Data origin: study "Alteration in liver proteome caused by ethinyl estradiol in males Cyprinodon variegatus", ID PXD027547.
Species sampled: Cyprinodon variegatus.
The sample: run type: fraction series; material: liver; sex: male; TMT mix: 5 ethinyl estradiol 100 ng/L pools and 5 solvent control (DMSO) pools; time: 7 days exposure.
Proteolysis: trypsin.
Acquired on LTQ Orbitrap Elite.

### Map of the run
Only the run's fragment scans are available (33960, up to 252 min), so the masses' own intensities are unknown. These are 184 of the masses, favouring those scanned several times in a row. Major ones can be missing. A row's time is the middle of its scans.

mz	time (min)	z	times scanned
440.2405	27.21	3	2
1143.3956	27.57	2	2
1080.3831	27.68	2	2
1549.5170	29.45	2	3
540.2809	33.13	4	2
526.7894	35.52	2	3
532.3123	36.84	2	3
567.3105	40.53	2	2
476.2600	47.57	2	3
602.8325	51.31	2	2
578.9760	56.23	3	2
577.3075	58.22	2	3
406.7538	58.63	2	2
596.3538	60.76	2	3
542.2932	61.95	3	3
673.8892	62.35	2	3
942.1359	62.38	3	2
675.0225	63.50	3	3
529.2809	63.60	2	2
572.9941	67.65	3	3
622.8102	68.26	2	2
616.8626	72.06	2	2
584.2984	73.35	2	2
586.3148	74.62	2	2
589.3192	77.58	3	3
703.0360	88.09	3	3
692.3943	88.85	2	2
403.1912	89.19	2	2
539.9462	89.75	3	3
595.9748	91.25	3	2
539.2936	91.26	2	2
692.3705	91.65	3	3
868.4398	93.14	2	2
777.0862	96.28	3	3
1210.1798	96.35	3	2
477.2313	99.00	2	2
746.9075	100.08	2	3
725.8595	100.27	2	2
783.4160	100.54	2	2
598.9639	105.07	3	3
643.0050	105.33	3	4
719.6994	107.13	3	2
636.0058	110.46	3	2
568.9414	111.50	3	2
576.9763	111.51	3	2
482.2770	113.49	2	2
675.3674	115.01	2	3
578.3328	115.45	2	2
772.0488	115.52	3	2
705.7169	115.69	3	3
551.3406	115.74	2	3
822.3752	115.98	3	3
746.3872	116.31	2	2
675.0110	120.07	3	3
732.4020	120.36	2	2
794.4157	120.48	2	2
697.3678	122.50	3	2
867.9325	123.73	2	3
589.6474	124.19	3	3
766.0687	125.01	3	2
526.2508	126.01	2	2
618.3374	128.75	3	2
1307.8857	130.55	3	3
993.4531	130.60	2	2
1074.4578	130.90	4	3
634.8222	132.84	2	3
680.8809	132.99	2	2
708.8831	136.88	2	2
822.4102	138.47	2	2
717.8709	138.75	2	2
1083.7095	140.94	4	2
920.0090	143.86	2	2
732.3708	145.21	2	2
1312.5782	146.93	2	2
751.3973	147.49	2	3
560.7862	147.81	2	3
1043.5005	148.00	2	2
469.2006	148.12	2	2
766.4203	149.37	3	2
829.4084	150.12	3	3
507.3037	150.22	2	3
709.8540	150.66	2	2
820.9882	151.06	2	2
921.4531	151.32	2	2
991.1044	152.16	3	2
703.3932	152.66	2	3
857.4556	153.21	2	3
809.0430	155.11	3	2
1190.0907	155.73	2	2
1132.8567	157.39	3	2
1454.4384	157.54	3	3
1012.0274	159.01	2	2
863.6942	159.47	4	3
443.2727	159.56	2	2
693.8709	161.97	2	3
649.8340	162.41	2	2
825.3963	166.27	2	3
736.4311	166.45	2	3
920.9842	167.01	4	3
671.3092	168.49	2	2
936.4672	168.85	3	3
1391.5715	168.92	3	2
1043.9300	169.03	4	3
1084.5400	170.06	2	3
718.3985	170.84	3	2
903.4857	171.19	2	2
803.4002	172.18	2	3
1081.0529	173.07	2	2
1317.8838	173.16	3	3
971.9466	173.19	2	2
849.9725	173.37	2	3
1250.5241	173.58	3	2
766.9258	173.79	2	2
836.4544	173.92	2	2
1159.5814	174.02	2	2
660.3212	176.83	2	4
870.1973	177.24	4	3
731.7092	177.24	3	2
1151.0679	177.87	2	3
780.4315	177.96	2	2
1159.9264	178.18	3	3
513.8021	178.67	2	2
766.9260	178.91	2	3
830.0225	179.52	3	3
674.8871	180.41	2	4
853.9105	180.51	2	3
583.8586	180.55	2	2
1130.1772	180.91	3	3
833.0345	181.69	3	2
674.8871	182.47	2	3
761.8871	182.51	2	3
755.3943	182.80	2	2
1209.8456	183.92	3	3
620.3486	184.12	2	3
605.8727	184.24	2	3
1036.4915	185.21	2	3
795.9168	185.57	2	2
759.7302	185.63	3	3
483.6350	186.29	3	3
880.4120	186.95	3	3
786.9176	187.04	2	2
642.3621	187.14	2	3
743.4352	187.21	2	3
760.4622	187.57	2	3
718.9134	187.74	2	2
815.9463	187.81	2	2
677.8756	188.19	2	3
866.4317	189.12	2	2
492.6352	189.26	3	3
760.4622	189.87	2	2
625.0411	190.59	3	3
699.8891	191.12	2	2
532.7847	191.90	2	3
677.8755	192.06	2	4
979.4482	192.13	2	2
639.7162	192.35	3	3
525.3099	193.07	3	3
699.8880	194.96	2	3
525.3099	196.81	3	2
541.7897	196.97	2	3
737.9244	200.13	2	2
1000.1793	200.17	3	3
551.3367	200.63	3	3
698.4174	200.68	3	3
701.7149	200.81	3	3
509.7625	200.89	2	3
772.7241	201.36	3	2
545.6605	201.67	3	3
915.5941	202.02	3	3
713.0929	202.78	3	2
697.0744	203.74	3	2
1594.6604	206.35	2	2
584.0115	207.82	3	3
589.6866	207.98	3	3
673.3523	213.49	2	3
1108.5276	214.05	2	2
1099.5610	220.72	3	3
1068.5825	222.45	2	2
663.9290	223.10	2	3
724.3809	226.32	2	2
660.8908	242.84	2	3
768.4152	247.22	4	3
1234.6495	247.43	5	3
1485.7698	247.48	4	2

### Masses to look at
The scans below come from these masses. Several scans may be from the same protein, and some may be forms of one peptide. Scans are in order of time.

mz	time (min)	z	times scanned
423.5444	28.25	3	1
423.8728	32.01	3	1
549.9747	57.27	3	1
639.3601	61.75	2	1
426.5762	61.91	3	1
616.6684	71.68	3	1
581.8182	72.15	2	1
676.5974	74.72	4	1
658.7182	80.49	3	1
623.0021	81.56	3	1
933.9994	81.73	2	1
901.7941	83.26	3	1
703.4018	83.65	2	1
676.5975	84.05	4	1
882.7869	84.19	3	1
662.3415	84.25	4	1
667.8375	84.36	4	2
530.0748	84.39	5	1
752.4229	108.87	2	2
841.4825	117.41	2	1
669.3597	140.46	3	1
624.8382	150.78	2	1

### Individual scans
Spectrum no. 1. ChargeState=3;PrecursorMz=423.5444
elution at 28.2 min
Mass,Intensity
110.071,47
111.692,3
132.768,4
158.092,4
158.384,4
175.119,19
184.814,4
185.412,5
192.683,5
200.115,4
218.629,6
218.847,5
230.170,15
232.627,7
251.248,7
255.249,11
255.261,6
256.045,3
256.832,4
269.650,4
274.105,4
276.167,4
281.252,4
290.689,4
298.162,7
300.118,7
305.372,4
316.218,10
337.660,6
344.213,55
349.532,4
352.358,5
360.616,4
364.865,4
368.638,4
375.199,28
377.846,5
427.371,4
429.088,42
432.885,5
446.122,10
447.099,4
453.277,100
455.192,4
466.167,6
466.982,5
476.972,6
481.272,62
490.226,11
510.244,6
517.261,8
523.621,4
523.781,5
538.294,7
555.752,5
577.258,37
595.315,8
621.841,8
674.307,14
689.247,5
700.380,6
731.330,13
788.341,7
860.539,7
ID: [+229.1629]-NHGGPSDAER (near certain, 99%)
Protein: Superoxide dismutase [Cu-Zn] (A0A3Q2EED7)
Ions assigned: 175.119 = y1, 375.199 = y3, 490.226 = y4, 577.258 = y5, 674.307 = y6, 337.660 = y6++, 731.330 = y7, 344.213 = b1, 481.272 = b2, 538.294 = b3, 269.650 = b3++, 595.315 = b4, 298.162 = b4++, 158.092 = y1-NH3, 232.627 = b2-NH3++, 316.218 = a1, 453.277 = a2, 274.105 = internal SDA, 300.118 = internal PSD, 110.071 = immonium H, 230.170 = tag ion

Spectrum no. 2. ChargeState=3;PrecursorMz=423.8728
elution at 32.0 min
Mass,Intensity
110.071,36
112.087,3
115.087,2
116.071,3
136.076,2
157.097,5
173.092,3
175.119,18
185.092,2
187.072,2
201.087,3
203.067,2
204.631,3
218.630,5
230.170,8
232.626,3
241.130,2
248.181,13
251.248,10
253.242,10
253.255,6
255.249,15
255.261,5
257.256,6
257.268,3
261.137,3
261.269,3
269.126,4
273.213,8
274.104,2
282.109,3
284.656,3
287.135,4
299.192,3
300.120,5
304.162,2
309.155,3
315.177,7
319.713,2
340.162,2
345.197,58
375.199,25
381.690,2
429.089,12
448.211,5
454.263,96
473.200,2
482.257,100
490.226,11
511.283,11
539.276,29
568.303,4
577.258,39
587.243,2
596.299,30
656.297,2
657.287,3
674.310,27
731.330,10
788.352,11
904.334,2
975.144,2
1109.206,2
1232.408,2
Compared with scan 1, this peptide measures about 0.99 Da heavier. The peaks in common include that scan's y1, y3, y4, y5, y6 and y7. Moved by the same mass: that scan's b1 to 345.197, b2 to 482.257, b3 to 539.276, b4 to 596.299.
ID: [+229.1629]-N[+0.9840]HGGPSDAER (near certain, 99%)
Protein: Superoxide dismutase [Cu-Zn] (A0A3Q2EED7)
Ions assigned: 175.119 = y1, 304.162 = y2, 375.199 = y3, 490.226 = y4, 577.258 = y5, 674.310 = y6, 731.330 = y7, 788.352 = y8, 345.197 = b1, 482.257 = b2, 539.276 = b3, 596.299 = b4, 448.211 = b7++, 287.135 = y2-NH3, 473.200 = y4-NH3, 656.297 = y6-H2O, 657.287 = y6-NH3, 232.626 = b2-H2O++, 261.137 = b3-H2O++, 381.690 = b6-H2O++, 454.263 = a2, 511.283 = a3, 568.303 = a4, 157.097 = internal PS-CO, 173.092 = internal AE-CO, 185.092 = internal PS, 187.072 = internal DA, 201.087 = internal AE, 203.067 = internal SD, 274.104 = internal SDA, 282.109 = internal PSD-H2O, 300.120 = internal PSD, 110.071 = immonium H, 112.087 = immonium R-NH3, 230.170 = tag ion

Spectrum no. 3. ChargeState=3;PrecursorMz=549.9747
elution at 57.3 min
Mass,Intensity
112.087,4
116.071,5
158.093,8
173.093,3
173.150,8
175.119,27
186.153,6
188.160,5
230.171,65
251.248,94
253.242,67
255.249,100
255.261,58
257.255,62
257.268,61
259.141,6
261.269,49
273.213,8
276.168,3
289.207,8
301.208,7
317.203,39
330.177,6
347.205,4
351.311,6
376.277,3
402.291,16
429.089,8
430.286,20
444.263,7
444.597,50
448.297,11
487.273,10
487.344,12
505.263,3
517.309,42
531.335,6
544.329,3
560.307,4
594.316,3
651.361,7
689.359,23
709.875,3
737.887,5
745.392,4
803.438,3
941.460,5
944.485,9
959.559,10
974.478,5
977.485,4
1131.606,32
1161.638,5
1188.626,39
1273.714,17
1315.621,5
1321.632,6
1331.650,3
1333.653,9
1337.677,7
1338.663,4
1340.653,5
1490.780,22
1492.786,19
ID: [+229.1629]-AADK[+229.1629]DGDGIATR (near certain, 99%)
Protein: Reticulocalbin 3, EF-hand calcium binding domain (A0A3Q2EG30)
Ions assigned: 175.119 = y1, 276.168 = y2, 347.205 = y3, 517.309 = y5, 689.359 = y7, 1161.638 = y9, 301.208 = b1, 487.273 = b3, 959.559 = b5, 1131.606 = b7, 1188.626 = b8, 651.361 = b9++, 158.093 = y1-NH3, 259.141 = y2-NH3, 330.177 = y3-NH3, 273.213 = a1, 544.329 = internal ADK[+229.1629], 112.087 = immonium R-NH3, 230.171 = tag ion

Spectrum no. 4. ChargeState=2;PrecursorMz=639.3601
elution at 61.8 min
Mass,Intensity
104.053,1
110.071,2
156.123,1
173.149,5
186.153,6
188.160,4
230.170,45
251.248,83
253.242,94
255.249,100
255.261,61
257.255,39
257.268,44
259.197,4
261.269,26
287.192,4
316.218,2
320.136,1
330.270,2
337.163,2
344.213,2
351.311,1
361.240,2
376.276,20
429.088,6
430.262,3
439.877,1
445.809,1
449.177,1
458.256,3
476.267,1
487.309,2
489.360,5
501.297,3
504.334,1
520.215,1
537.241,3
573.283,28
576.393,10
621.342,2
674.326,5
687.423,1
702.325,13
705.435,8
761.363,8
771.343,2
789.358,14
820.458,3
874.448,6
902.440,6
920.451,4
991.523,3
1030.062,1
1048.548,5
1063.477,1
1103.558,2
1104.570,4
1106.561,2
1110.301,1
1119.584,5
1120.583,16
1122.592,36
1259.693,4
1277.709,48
ID: [+229.1629]-GGNDESLK[+229.1629] (near certain, 99%)
Protein: Superoxide dismutase [Cu-Zn] (A0A3Q2EED7)
Ions assigned: 376.276 = y1, 489.360 = y2, 576.393 = y3, 705.435 = y4, 820.458 = y5, 991.523 = y7, 287.192 = b1, 344.213 = b2, 458.256 = b3, 573.283 = b4, 702.325 = b5, 789.358 = b6, 902.440 = b7, 687.423 = y4-H2O, 771.343 = b6-H2O, 259.197 = a1, 316.218 = a2, 430.262 = a3, 674.326 = a5, 761.363 = a6, 874.448 = a7, 1277.709 = precursor, 230.170 = tag ion

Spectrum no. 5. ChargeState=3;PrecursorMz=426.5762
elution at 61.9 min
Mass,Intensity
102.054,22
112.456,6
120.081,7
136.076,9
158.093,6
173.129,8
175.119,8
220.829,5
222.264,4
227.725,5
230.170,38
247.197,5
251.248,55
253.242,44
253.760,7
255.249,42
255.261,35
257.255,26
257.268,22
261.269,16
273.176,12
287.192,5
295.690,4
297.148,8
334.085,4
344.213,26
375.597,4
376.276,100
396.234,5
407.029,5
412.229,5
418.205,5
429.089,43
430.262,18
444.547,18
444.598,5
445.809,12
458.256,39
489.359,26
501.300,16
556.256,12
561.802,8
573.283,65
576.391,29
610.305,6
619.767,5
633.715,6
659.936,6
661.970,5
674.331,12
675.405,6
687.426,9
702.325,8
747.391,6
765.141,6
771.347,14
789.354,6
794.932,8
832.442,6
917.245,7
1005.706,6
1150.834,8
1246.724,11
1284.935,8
Same neutral mass as scan 4, in a different charge state and at about the same time. Shared peaks include that scan's b2, b3, b4, b5, b6, y1, y2 and y3.
ID: [+229.1629]-GGNDESLK[+229.1629] (near certain, 99%)
Protein: Superoxide dismutase [Cu-Zn] (A0A3Q2EED7)
Ions assigned: 376.276 = y1, 489.359 = y2, 576.391 = y3, 287.192 = b1, 344.213 = b2, 458.256 = b3, 573.283 = b4, 702.325 = b5, 789.354 = b6, 687.426 = y4-H2O, 556.256 = b4-NH3, 771.347 = b6-H2O, 430.262 = a3, 674.331 = a5, 102.054 = immonium E, 230.170 = tag ion

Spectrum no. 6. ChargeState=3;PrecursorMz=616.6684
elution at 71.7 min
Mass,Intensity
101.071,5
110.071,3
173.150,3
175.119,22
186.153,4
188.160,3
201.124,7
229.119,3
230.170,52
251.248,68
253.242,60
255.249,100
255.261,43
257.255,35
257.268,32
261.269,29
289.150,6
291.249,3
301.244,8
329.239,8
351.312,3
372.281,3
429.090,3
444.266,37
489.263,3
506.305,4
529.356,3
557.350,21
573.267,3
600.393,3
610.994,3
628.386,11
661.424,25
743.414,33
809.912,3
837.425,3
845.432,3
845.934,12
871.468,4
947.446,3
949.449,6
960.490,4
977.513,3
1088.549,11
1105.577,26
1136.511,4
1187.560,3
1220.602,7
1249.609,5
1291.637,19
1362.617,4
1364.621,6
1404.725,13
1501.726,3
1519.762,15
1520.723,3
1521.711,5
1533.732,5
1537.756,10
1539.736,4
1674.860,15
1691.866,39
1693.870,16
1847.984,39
ID: [+229.1629]-VDIADQSNDK[+229.1629]ER (near certain, 99%)
Protein: Eukaryotic translation initiation factor 4B (A0A3Q2DGU1)
Ions assigned: 175.119 = y1, 661.424 = y3, 977.513 = y6, 489.263 = y6++, 1105.577 = y7, 1220.602 = y8, 1291.637 = y9, 1404.725 = y10, 1519.762 = y11, 329.239 = b1, 444.266 = b2, 557.350 = b3, 628.386 = b4, 743.414 = b5, 871.468 = b6, 1187.560 = b9, 837.425 = b11++, 960.490 = y6-NH3, 1088.549 = y7-NH3, 1501.726 = y11-H2O, 301.244 = a1, 529.356 = a3, 600.393 = a4, 610.994 = precursor-NH3+++, 1847.984 = precursor, 101.071 = immonium Q, 230.170 = tag ion

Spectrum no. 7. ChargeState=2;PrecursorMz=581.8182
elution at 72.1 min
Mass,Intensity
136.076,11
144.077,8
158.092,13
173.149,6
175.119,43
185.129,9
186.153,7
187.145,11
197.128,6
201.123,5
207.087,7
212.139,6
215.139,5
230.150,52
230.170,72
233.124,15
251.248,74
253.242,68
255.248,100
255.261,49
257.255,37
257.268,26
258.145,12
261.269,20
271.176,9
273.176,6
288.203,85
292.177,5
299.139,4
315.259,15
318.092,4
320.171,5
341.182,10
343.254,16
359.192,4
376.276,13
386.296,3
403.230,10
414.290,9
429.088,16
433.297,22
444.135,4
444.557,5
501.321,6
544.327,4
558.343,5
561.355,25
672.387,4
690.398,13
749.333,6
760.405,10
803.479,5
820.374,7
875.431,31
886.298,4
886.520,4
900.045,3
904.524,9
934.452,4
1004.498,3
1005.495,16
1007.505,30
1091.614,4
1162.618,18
ID: [+229.1629]-LASGSDDLR (near certain, 99%)
Protein: DDB1 and CUL4 associated factor 8 (A0A3Q2CX14)
Ions assigned: 175.119 = y1, 288.203 = y2, 403.230 = y3, 749.333 = y7, 820.374 = y8, 343.254 = b1, 414.290 = b2, 501.321 = b3, 558.343 = b4, 760.405 = b6, 875.431 = b7, 158.092 = y1-NH3, 271.176 = y2-NH3, 315.259 = a1, 386.296 = a2, 1162.618 = precursor, 318.092 = internal SDD, 230.170 = tag ion

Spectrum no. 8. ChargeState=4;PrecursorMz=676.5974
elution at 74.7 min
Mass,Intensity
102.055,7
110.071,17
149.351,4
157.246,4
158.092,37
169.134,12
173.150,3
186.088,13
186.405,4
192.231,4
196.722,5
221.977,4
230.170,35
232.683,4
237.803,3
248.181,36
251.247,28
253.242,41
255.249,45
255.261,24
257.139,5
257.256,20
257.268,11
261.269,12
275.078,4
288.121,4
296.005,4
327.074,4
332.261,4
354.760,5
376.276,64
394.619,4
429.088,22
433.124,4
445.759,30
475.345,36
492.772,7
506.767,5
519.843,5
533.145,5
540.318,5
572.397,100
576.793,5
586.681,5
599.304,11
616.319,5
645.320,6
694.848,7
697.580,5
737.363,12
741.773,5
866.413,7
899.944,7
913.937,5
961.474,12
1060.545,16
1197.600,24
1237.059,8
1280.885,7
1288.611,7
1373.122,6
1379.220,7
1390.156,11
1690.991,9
ID: [+229.1629]-GAGE[+57.0215]TTGTVHFEQENESAPVK[+229.1629] (long shot, 35%)
Protein: Superoxide dismutase [Cu-Zn] (A0A3Q2EED7), if the peptide is right
Ions assigned: 376.276 = y1, 475.345 = y2, 572.397 = y3, 961.474 = b8, 1060.545 = b9, 1197.600 = b10, 599.304 = b10++, 737.363 = b12++, 913.937 = b15-H2O++, 288.121 = internal ESA, 102.055 = immonium E, 110.071 = immonium H, 230.170 = tag ion

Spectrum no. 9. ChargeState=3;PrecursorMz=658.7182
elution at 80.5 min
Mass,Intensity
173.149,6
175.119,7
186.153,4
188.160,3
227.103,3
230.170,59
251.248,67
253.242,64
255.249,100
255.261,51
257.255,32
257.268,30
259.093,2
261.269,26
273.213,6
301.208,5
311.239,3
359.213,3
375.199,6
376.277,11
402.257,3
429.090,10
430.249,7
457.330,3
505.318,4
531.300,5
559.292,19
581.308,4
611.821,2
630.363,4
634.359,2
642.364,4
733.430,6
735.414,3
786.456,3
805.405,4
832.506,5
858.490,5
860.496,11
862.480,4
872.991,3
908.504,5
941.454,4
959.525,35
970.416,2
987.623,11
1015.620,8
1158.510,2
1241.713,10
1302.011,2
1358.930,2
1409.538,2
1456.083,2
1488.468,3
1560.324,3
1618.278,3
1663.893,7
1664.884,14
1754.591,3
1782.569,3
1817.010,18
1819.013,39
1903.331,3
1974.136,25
ID: [+229.1629]-AEEVK[+229.1629]PEVEEK[+229.1629] (near certain, 99%)
Protein: G3BP stress granule assembly factor 2b (A0A3Q2CTL6)
Ions assigned: 376.277 = y1, 505.318 = y2, 634.359 = y3, 733.430 = y4, 862.480 = y5, 959.525 = y6, 301.208 = b1, 430.249 = b2, 559.292 = b3, 1015.620 = b5, 1241.713 = b7, 735.414 = b9++, 273.213 = a1, 402.257 = a2, 531.300 = a3, 987.623 = a5, 1974.136 = precursor, 230.170 = tag ion

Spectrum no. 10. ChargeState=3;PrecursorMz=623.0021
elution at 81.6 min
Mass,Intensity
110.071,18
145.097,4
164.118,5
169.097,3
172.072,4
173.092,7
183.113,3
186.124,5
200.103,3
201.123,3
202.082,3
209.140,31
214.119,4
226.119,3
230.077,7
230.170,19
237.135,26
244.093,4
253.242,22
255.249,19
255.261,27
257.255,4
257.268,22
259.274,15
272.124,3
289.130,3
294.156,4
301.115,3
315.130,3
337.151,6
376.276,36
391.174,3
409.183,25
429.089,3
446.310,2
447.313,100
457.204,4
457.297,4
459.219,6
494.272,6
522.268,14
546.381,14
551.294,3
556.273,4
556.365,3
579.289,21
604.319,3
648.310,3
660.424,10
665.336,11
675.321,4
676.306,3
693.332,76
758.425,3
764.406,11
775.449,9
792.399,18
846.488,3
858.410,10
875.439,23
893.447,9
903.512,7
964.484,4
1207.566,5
ID: HVGDLGNVTAGADNVAK[+229.1629] (near certain, 99%)
Protein: Superoxide dismutase [Cu-Zn] (A0A3Q2EED7)
Ions assigned: 376.276 = y1, 447.313 = y2, 546.381 = y3, 660.424 = y4, 775.449 = y5, 846.488 = y6, 903.512 = y7, 237.135 = b2, 294.156 = b3, 409.183 = b4, 522.268 = b5, 579.289 = b6, 693.332 = b7, 792.399 = b8, 893.447 = b9, 964.484 = b10, 1207.566 = b13, 758.425 = y5-NH3, 391.174 = b4-H2O, 675.321 = b7-H2O, 676.306 = b7-NH3, 875.439 = b9-H2O, 209.140 = a2, 494.272 = a5, 551.294 = a6, 665.336 = a7, 764.406 = a8, 145.097 = internal TA-CO, 172.072 = internal GN, 173.092 = internal TA, 183.113 = internal VT-H2O, 186.124 = internal NV-CO, 200.103 = internal AGA, 201.123 = internal VT, 202.082 = internal DN-CO, 214.119 = internal NV, 230.077 = internal DN, 244.093 = internal GAD, 272.124 = internal VGD, 301.115 = internal ADN, 315.130 = internal AGAD, 110.071 = immonium H, 230.170 = tag ion

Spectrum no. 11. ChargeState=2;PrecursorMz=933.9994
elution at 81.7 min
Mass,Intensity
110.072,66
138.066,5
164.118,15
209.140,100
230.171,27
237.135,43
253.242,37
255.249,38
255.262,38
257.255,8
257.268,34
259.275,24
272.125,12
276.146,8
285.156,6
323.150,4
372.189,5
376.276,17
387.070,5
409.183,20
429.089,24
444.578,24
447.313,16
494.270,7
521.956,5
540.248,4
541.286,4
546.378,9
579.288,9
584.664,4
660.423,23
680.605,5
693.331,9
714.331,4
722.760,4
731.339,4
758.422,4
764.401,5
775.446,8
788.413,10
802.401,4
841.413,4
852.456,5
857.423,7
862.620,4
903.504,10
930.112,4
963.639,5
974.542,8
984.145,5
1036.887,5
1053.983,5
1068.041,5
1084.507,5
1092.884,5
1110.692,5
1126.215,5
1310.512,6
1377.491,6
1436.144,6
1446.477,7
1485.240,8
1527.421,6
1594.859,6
Same neutral mass as scan 10, in a different charge state and at about the same time. The peaks in common include that scan's b6, b7, y1, y2, y3, y4, y5 and y7.
ID: HVGDLGNVTAGADNVAK[+229.1629] (near certain, 99%)
Protein: Superoxide dismutase [Cu-Zn] (A0A3Q2EED7)
Ions assigned: 376.276 = y1, 447.313 = y2, 546.378 = y3, 660.423 = y4, 775.446 = y5, 903.504 = y7, 974.542 = y8, 237.135 = b2, 409.183 = b4, 579.288 = b6, 693.331 = b7, 758.422 = y5-NH3, 276.146 = b3-H2O, 209.140 = a2, 272.125 = internal VGD, 285.156 = internal LGN, 372.189 = internal GNVT, 110.072 = immonium H, 230.171 = tag ion

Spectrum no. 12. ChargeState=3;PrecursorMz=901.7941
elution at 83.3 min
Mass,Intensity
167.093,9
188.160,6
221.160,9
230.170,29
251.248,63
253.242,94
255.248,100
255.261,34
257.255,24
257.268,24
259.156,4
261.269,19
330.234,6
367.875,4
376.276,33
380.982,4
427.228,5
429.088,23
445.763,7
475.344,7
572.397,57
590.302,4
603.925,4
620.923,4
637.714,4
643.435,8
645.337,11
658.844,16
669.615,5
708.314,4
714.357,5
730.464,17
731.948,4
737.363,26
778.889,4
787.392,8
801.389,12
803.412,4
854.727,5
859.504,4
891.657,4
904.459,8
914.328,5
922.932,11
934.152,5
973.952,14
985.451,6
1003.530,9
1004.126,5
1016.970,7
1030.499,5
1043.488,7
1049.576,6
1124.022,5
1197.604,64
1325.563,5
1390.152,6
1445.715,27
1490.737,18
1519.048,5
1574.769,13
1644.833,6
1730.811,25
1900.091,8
ID: [+229.1629]-GAGETTGTVH[+57.0215]FEQENESAPVK[+229.1629] (very likely, 90%)
Protein: Superoxide dismutase [Cu-Zn] (A0A3Q2EED7)
Ions assigned: 376.276 = y1, 475.344 = y2, 572.397 = y3, 643.435 = y4, 730.464 = y5, 859.504 = y6, 645.337 = b5, 803.412 = b7, 904.459 = b8, 1003.530 = b9, 1197.604 = b10, 737.363 = b12++, 801.389 = b13++, 1730.811 = b14, 922.932 = b15++, 590.302 = b10-H2O++, 330.234 = a2, 230.170 = tag ion

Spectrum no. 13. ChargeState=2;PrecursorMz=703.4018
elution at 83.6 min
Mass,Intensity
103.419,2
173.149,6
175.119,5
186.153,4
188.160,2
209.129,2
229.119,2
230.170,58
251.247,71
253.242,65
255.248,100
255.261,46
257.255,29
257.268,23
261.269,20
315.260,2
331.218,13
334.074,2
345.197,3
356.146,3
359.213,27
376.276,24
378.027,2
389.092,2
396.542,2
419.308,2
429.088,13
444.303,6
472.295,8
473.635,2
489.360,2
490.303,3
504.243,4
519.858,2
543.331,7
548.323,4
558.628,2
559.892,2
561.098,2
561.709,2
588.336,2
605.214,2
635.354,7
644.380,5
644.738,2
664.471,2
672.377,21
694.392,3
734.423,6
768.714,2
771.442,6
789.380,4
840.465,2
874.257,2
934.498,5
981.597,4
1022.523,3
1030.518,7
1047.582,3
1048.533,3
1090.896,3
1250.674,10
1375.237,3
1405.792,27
ID: [+229.1629]-EIAEVSGDK[+229.1629] (near certain, 99%)
Protein: DDB1 and CUL4 associated factor 8 (A0A3Q2CX14)
Ions assigned: 376.276 = y1, 548.323 = y3, 635.354 = y4, 734.423 = y5, 934.498 = y7, 1047.582 = y8, 359.213 = b1, 472.295 = b2, 543.331 = b3, 672.377 = b4, 771.442 = b5, 1030.518 = b8, 840.465 = b6-H2O, 331.218 = a1, 444.303 = a2, 644.380 = a4, 694.392 = precursor-H2O++, 1405.792 = precursor, 230.170 = tag ion

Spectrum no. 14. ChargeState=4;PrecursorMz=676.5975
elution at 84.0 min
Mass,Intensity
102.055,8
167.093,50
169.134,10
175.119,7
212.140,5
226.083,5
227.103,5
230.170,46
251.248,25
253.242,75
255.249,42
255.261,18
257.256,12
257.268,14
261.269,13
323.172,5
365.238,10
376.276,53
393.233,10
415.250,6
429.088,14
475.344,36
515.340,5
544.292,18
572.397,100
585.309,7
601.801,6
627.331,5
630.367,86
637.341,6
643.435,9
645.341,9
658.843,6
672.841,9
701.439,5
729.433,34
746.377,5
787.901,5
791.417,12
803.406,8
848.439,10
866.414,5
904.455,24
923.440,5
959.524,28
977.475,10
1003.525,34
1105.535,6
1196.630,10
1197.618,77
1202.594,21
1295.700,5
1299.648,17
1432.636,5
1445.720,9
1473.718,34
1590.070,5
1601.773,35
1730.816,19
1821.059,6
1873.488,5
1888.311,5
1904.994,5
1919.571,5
Same neutral mass as scan 12, in a different charge state. Shared peaks include that scan's b8, b9, b10, b14, y1, y2, y3 and y4.
ID: [+229.1629]-GAGETTGTVH[+57.0215]FEQENESAPVK[+229.1629] (very likely, 90%)
Protein: Superoxide dismutase [Cu-Zn] (A0A3Q2EED7)
Ions assigned: 376.276 = y1, 475.344 = y2, 572.397 = y3, 643.435 = y4, 415.250 = b3, 544.292 = b4, 645.341 = b5, 803.406 = b7, 904.455 = b8, 1003.525 = b9, 1197.618 = b10, 672.841 = b11++, 1473.718 = b12, 1601.773 = b13, 1730.816 = b14, 627.331 = b5-H2O, 1445.720 = a12, 102.055 = immonium E, 230.170 = tag ion

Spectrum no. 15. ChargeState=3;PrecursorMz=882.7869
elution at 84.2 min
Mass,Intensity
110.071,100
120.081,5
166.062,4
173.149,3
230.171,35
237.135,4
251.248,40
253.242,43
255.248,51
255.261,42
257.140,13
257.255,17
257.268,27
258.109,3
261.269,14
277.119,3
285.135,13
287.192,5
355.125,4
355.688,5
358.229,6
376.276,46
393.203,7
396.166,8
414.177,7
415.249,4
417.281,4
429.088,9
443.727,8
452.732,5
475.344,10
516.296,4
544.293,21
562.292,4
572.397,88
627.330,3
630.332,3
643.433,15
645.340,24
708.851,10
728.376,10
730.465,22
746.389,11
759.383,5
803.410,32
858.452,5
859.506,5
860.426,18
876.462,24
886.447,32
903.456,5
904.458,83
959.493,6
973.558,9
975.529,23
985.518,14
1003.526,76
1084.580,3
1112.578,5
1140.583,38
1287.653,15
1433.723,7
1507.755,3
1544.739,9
Against scan 12, this peptide measures about 57.02 Da lighter. Shared peaks include that scan's b8, b9, y1, y2, y3, y4, y5 and y6. Shifted by that mass, divided by the ion's charge: scan 12's b10 to 1140.583, b12++ to 708.851.
ID: [+229.1629]-GAGETTGTVHFEQENESAPVK[+229.1629] (near certain, 99%)
Protein: Superoxide dismutase [Cu-Zn] (A0A3Q2EED7)
Ions assigned: 376.276 = y1, 475.344 = y2, 572.397 = y3, 643.433 = y4, 730.465 = y5, 859.506 = y6, 973.558 = y7, 287.192 = b1, 358.229 = b2, 415.249 = b3, 544.293 = b4, 645.340 = b5, 746.389 = b6, 803.410 = b7, 904.458 = b8, 1003.526 = b9, 1140.583 = b10, 1287.653 = b11, 708.851 = b12++, 1084.580 = y8-H2O, 627.330 = b5-H2O, 728.376 = b6-H2O, 886.447 = b8-H2O, 985.518 = b9-H2O, 516.296 = a4, 876.462 = a8, 975.529 = a9, 237.135 = internal VH, 257.140 = internal HF-CO, 258.109 = internal EQ, 277.119 = internal FE, 285.135 = internal HF, 396.166 = internal HFE-H2O, 414.177 = internal HFE, 110.071 = immonium H, 120.081 = immonium F, 230.171 = tag ion

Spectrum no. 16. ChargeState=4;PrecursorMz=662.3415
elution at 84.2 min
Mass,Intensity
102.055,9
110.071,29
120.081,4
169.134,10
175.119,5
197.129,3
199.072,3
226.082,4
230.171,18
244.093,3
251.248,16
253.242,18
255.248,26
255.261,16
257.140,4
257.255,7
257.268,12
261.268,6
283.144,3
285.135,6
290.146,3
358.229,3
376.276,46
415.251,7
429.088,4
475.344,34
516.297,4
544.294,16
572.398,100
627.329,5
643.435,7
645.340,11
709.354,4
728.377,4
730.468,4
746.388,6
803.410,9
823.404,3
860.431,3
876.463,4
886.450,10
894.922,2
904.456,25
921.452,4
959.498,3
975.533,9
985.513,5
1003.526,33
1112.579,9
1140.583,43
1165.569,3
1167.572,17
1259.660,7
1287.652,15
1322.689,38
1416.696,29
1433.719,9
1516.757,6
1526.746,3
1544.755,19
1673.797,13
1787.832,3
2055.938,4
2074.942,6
The same neutral mass as scan 15, in a different charge state and at about the same time. Recurring here: scan 15's b9, b10, b11, y1, y2, y3, y4 and y5.
ID: [+229.1629]-GAGETTGTVHFEQENESAPVK[+229.1629] (near certain, 99%)
Protein: Superoxide dismutase [Cu-Zn] (A0A3Q2EED7)
Ions assigned: 376.276 = y1, 475.344 = y2, 572.398 = y3, 643.435 = y4, 730.468 = y5, 358.229 = b2, 415.251 = b3, 544.294 = b4, 645.340 = b5, 746.388 = b6, 803.410 = b7, 904.456 = b8, 1003.526 = b9, 1140.583 = b10, 1287.652 = b11, 1416.696 = b12, 1544.755 = b13, 1673.797 = b14, 1787.832 = b15, 2074.942 = b18, 627.329 = b5-H2O, 728.377 = b6-H2O, 886.450 = b8-H2O, 985.513 = b9-H2O, 1526.746 = b13-H2O, 516.297 = a4, 876.463 = a8, 975.533 = a9, 1259.660 = a11, 1516.757 = a13, 169.134 = internal PV-CO, 197.129 = internal PV, 226.082 = internal EN-H2O, 244.093 = internal EN, 257.140 = internal HF-CO, 285.135 = internal HF, 102.055 = immonium E, 110.071 = immonium H, 120.081 = immonium F, 230.171 = tag ion

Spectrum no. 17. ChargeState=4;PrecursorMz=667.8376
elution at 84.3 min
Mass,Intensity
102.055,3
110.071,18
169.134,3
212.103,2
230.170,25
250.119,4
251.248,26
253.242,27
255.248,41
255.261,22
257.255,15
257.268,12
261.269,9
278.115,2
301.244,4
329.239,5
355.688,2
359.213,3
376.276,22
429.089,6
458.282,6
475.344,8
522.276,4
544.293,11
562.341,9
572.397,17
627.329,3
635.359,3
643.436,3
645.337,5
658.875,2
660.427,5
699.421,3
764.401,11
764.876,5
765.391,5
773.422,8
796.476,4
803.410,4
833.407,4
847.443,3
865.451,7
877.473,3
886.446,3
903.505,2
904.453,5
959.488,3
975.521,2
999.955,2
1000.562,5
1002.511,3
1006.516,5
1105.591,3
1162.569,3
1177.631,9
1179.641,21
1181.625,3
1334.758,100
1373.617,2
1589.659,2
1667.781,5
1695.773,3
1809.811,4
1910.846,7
ID: unknown

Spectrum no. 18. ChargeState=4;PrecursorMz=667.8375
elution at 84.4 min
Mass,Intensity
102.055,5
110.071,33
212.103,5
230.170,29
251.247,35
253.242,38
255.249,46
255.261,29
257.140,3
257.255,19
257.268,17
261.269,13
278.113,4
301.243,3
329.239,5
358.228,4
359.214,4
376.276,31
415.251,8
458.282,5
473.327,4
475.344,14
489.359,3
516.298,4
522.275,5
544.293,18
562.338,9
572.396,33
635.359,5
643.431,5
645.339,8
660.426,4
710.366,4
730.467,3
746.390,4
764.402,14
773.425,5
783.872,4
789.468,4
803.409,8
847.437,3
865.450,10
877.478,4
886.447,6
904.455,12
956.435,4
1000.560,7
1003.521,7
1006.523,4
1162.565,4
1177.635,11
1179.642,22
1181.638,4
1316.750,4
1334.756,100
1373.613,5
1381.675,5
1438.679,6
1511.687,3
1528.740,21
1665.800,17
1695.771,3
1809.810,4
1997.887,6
Compared with scan 15, the neutral mass is about 21.98 Da heavier. The peaks in common include that scan's b7, b8, b9, y1, y2, y3, y4 and y5.
ID: [+229.1629]-GAGETTGTVHFEQENESAPVK[+229.1629] with a sodium ion in place of a proton (+21.982 Da) (unlocalised) (very likely, 90%)
Protein: Superoxide dismutase [Cu-Zn] (A0A3Q2EED7)
Ions assigned: 376.276 = y1, 475.344 = y2, 572.396 = y3, 643.431 = y4, 730.467 = y5, 1381.675 = y10, 1528.740 = y11, 1665.800 = y12, 358.228 = b2, 415.251 = b3, 544.293 = b4, 645.339 = b5, 746.390 = b6, 803.409 = b7, 904.455 = b8, 1003.521 = b9, 1438.679 = b12, 783.872 = b13++, 1695.771 = b14, 1809.810 = b15, 886.447 = b8-H2O, 516.298 = a4, 102.055 = immonium E, 110.071 = immonium H, 230.170 = tag ion

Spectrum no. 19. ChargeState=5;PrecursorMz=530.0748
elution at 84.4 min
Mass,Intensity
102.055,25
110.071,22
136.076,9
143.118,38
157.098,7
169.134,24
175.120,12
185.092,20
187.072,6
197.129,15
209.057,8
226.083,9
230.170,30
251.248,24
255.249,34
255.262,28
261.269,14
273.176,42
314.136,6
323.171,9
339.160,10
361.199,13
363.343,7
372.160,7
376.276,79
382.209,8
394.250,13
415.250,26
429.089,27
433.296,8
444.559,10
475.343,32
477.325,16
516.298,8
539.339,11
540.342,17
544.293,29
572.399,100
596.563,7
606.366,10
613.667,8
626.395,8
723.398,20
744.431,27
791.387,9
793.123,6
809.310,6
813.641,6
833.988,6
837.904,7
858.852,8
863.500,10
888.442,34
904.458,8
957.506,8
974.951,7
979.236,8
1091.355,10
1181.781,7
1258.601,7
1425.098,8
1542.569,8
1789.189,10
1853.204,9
The same neutral mass as scan 16, in a different charge state and at about the same time. Recurring here: that scan's b3, b4, b8, y1, y2 and y3.
ID: [+229.1629]-GAGETTGTVHFEQENESAPVK[+229.1629] (very likely, 90%)
Protein: Superoxide dismutase [Cu-Zn] (A0A3Q2EED7)
Ions assigned: 376.276 = y1, 475.343 = y2, 572.399 = y3, 415.250 = b3, 544.293 = b4, 904.458 = b8, 516.298 = a4, 102.055 = immonium E, 110.071 = immonium H, 230.170 = tag ion

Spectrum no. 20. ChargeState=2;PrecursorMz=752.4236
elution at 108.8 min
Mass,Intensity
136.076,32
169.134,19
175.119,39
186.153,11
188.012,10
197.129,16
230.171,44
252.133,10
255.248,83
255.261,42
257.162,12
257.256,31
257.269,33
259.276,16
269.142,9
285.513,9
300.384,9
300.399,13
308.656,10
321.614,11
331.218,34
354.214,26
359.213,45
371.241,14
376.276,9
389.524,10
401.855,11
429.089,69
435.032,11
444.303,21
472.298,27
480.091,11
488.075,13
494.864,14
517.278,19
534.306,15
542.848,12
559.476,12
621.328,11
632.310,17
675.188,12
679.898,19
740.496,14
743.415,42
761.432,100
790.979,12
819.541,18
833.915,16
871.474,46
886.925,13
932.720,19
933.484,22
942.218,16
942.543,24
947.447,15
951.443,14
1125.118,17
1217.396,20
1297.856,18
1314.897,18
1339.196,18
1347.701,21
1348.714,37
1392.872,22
ID: [+229.1629]-ELVGDAGVYPVR (near certain, 98%)
Protein: D-aspartate oxidase (A0A3Q2CRV0)
Ions assigned: 175.119 = y1, 371.241 = y3, 534.306 = y4, 761.432 = y7, 933.484 = y9, 359.213 = b1, 472.298 = b2, 743.415 = b5, 871.474 = b7, 257.162 = y2-NH3, 354.214 = y3-NH3, 517.278 = y4-NH3, 331.218 = a1, 444.303 = a2, 136.076 = immonium Y, 230.171 = tag ion

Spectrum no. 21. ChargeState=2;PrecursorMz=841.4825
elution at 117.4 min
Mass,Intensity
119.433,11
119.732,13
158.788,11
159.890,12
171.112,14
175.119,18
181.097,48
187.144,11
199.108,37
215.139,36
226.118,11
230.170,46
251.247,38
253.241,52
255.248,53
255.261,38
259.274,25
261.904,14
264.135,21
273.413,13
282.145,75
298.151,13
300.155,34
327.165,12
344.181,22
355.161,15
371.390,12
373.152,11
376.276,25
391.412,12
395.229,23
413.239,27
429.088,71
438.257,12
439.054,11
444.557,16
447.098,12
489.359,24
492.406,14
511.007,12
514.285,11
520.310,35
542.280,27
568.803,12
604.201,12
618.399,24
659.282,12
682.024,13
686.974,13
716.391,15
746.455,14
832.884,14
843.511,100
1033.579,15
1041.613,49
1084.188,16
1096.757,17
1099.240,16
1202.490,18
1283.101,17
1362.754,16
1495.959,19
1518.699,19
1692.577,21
ID: PTTLEVPTPQELK[+229.1629] (near certain, 99%)
Protein: NADH dehydrogenase [ubiquinone] 1 alpha subcomplex subunit 8 (A0A3Q2CWZ3)
Ions assigned: 376.276 = y1, 489.359 = y2, 618.399 = y3, 746.455 = y4, 843.511 = y5, 1041.613 = y7, 199.108 = b2, 300.155 = b3, 413.239 = b4, 542.280 = b5, 181.097 = b2-H2O, 282.145 = b3-H2O, 395.229 = b4-H2O, 171.112 = a2, 514.285 = a5, 327.165 = internal TPQ, 344.181 = internal TLE, 355.161 = internal PQE, 230.170 = tag ion

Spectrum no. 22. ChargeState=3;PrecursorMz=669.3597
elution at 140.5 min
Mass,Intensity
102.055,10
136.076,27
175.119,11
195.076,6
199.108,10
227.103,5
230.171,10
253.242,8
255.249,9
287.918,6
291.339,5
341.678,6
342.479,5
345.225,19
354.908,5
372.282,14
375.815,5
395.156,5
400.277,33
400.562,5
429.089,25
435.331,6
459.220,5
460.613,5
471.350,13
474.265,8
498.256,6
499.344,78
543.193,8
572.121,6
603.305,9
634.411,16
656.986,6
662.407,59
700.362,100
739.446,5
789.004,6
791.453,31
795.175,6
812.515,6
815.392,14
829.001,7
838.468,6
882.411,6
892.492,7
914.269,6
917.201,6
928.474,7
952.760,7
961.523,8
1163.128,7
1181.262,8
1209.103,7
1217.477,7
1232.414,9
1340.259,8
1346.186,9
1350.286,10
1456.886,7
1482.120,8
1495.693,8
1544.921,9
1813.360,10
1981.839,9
ID: [+229.1629]-GLVYETSVLDPEEGIR (near certain, 99%)
Protein: Citrate synthase (A0A3Q2GG68)
Ions assigned: 175.119 = y1, 345.225 = y3, 474.265 = y4, 603.305 = y5, 700.362 = y6, 815.392 = y7, 928.474 = y8, 400.277 = b2, 499.344 = b3, 662.407 = b4, 791.453 = b5, 892.492 = b6, 341.678 = y6-H2O++, 961.523 = b7-H2O, 372.282 = a2, 471.350 = a3, 634.411 = a4, 199.108 = internal PE-CO, 227.103 = internal PE, 102.055 = immonium E, 136.076 = immonium Y, 230.171 = tag ion

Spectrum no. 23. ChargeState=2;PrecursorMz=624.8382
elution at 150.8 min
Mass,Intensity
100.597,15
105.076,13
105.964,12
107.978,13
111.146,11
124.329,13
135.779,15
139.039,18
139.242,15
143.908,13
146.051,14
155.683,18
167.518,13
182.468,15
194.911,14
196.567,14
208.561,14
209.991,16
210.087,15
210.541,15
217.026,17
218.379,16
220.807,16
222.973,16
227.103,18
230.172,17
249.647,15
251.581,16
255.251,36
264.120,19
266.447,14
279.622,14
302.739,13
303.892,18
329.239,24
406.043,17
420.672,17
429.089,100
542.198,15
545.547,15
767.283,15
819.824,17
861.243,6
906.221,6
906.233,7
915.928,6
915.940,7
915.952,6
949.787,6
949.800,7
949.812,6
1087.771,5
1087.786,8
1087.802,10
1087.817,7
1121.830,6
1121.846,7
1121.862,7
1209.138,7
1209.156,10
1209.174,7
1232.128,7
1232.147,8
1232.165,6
ID: unknown

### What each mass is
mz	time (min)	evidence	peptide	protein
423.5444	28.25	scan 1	[+229.1629]-NHGGPSDAER	Superoxide dismutase [Cu-Zn] (A0A3Q2EED7)
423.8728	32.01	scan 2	[+229.1629]-N[+0.9840]HGGPSDAER	Superoxide dismutase [Cu-Zn] (A0A3Q2EED7)
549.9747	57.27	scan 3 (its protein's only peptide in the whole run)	[+229.1629]-AADK[+229.1629]DGDGIATR	Reticulocalbin 3, EF-hand calcium binding domain (A0A3Q2EG30) (rests on one peptide)
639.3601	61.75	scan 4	[+229.1629]-GGNDESLK[+229.1629]	Superoxide dismutase [Cu-Zn] (A0A3Q2EED7)
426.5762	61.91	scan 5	[+229.1629]-GGNDESLK[+229.1629]	Superoxide dismutase [Cu-Zn] (A0A3Q2EED7)
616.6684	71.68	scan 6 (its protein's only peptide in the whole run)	[+229.1629]-VDIADQSNDK[+229.1629]ER	Eukaryotic translation initiation factor 4B (A0A3Q2DGU1) (rests on one peptide)
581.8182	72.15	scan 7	[+229.1629]-LASGSDDLR	DDB1 and CUL4 associated factor 8 (A0A3Q2CX14)
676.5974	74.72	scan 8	[+229.1629]-GAGE[+57.0215]TTGTVHFEQENESAPVK[+229.1629] (only a guess)	Superoxide dismutase [Cu-Zn] (A0A3Q2EED7), if the peptide is right
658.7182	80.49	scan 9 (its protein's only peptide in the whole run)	[+229.1629]-AEEVK[+229.1629]PEVEEK[+229.1629]	G3BP stress granule assembly factor 2b (A0A3Q2CTL6) (rests on one peptide)
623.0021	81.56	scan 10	HVGDLGNVTAGADNVAK[+229.1629]	Superoxide dismutase [Cu-Zn] (A0A3Q2EED7)
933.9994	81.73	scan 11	HVGDLGNVTAGADNVAK[+229.1629]	Superoxide dismutase [Cu-Zn] (A0A3Q2EED7)
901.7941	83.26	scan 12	[+229.1629]-GAGETTGTVH[+57.0215]FEQENESAPVK[+229.1629]	Superoxide dismutase [Cu-Zn] (A0A3Q2EED7)
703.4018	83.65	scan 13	[+229.1629]-EIAEVSGDK[+229.1629]	DDB1 and CUL4 associated factor 8 (A0A3Q2CX14)
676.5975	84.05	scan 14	[+229.1629]-GAGETTGTVH[+57.0215]FEQENESAPVK[+229.1629]	Superoxide dismutase [Cu-Zn] (A0A3Q2EED7)
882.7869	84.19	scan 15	[+229.1629]-GAGETTGTVHFEQENESAPVK[+229.1629]	Superoxide dismutase [Cu-Zn] (A0A3Q2EED7)
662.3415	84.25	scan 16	[+229.1629]-GAGETTGTVHFEQENESAPVK[+229.1629]	Superoxide dismutase [Cu-Zn] (A0A3Q2EED7)
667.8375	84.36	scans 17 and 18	[+229.1629]-GAGETTGTVHFEQENESAPVK[+229.1629], carrying a sodium ion in place of a proton (+21.982 Da) at an undetermined site	Superoxide dismutase [Cu-Zn] (A0A3Q2EED7)
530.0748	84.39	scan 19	[+229.1629]-GAGETTGTVHFEQENESAPVK[+229.1629]	Superoxide dismutase [Cu-Zn] (A0A3Q2EED7)
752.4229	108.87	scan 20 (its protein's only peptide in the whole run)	[+229.1629]-ELVGDAGVYPVR	D-aspartate oxidase (A0A3Q2CRV0) (rests on one peptide)
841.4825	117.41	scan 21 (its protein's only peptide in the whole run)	PTTLEVPTPQELK[+229.1629]	NADH dehydrogenase [ubiquinone] 1 alpha subcomplex subunit 8 (A0A3Q2CWZ3) (rests on one peptide)
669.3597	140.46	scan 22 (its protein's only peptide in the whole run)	[+229.1629]-GLVYETSVLDPEEGIR	Citrate synthase (A0A3Q2GG68) (rests on one peptide)
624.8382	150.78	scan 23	unknown	-

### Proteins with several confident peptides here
- Scans 1, 2, 4, 5, 10, 11, 12, 14, 15, 16, 18 and 19: 4 peptides of Superoxide dismutase [Cu-Zn] (A0A3Q2EED7). These scans cover residues 11-31, 71-97 and 130-137 of its 154 residues. Scan 8 may belong here too.
- Scans 7 and 13: 2 peptides of DDB1 and CUL4 associated factor 8 (A0A3Q2CX14). These scans cover residues 48-56 and 230-238 of its 616 residues.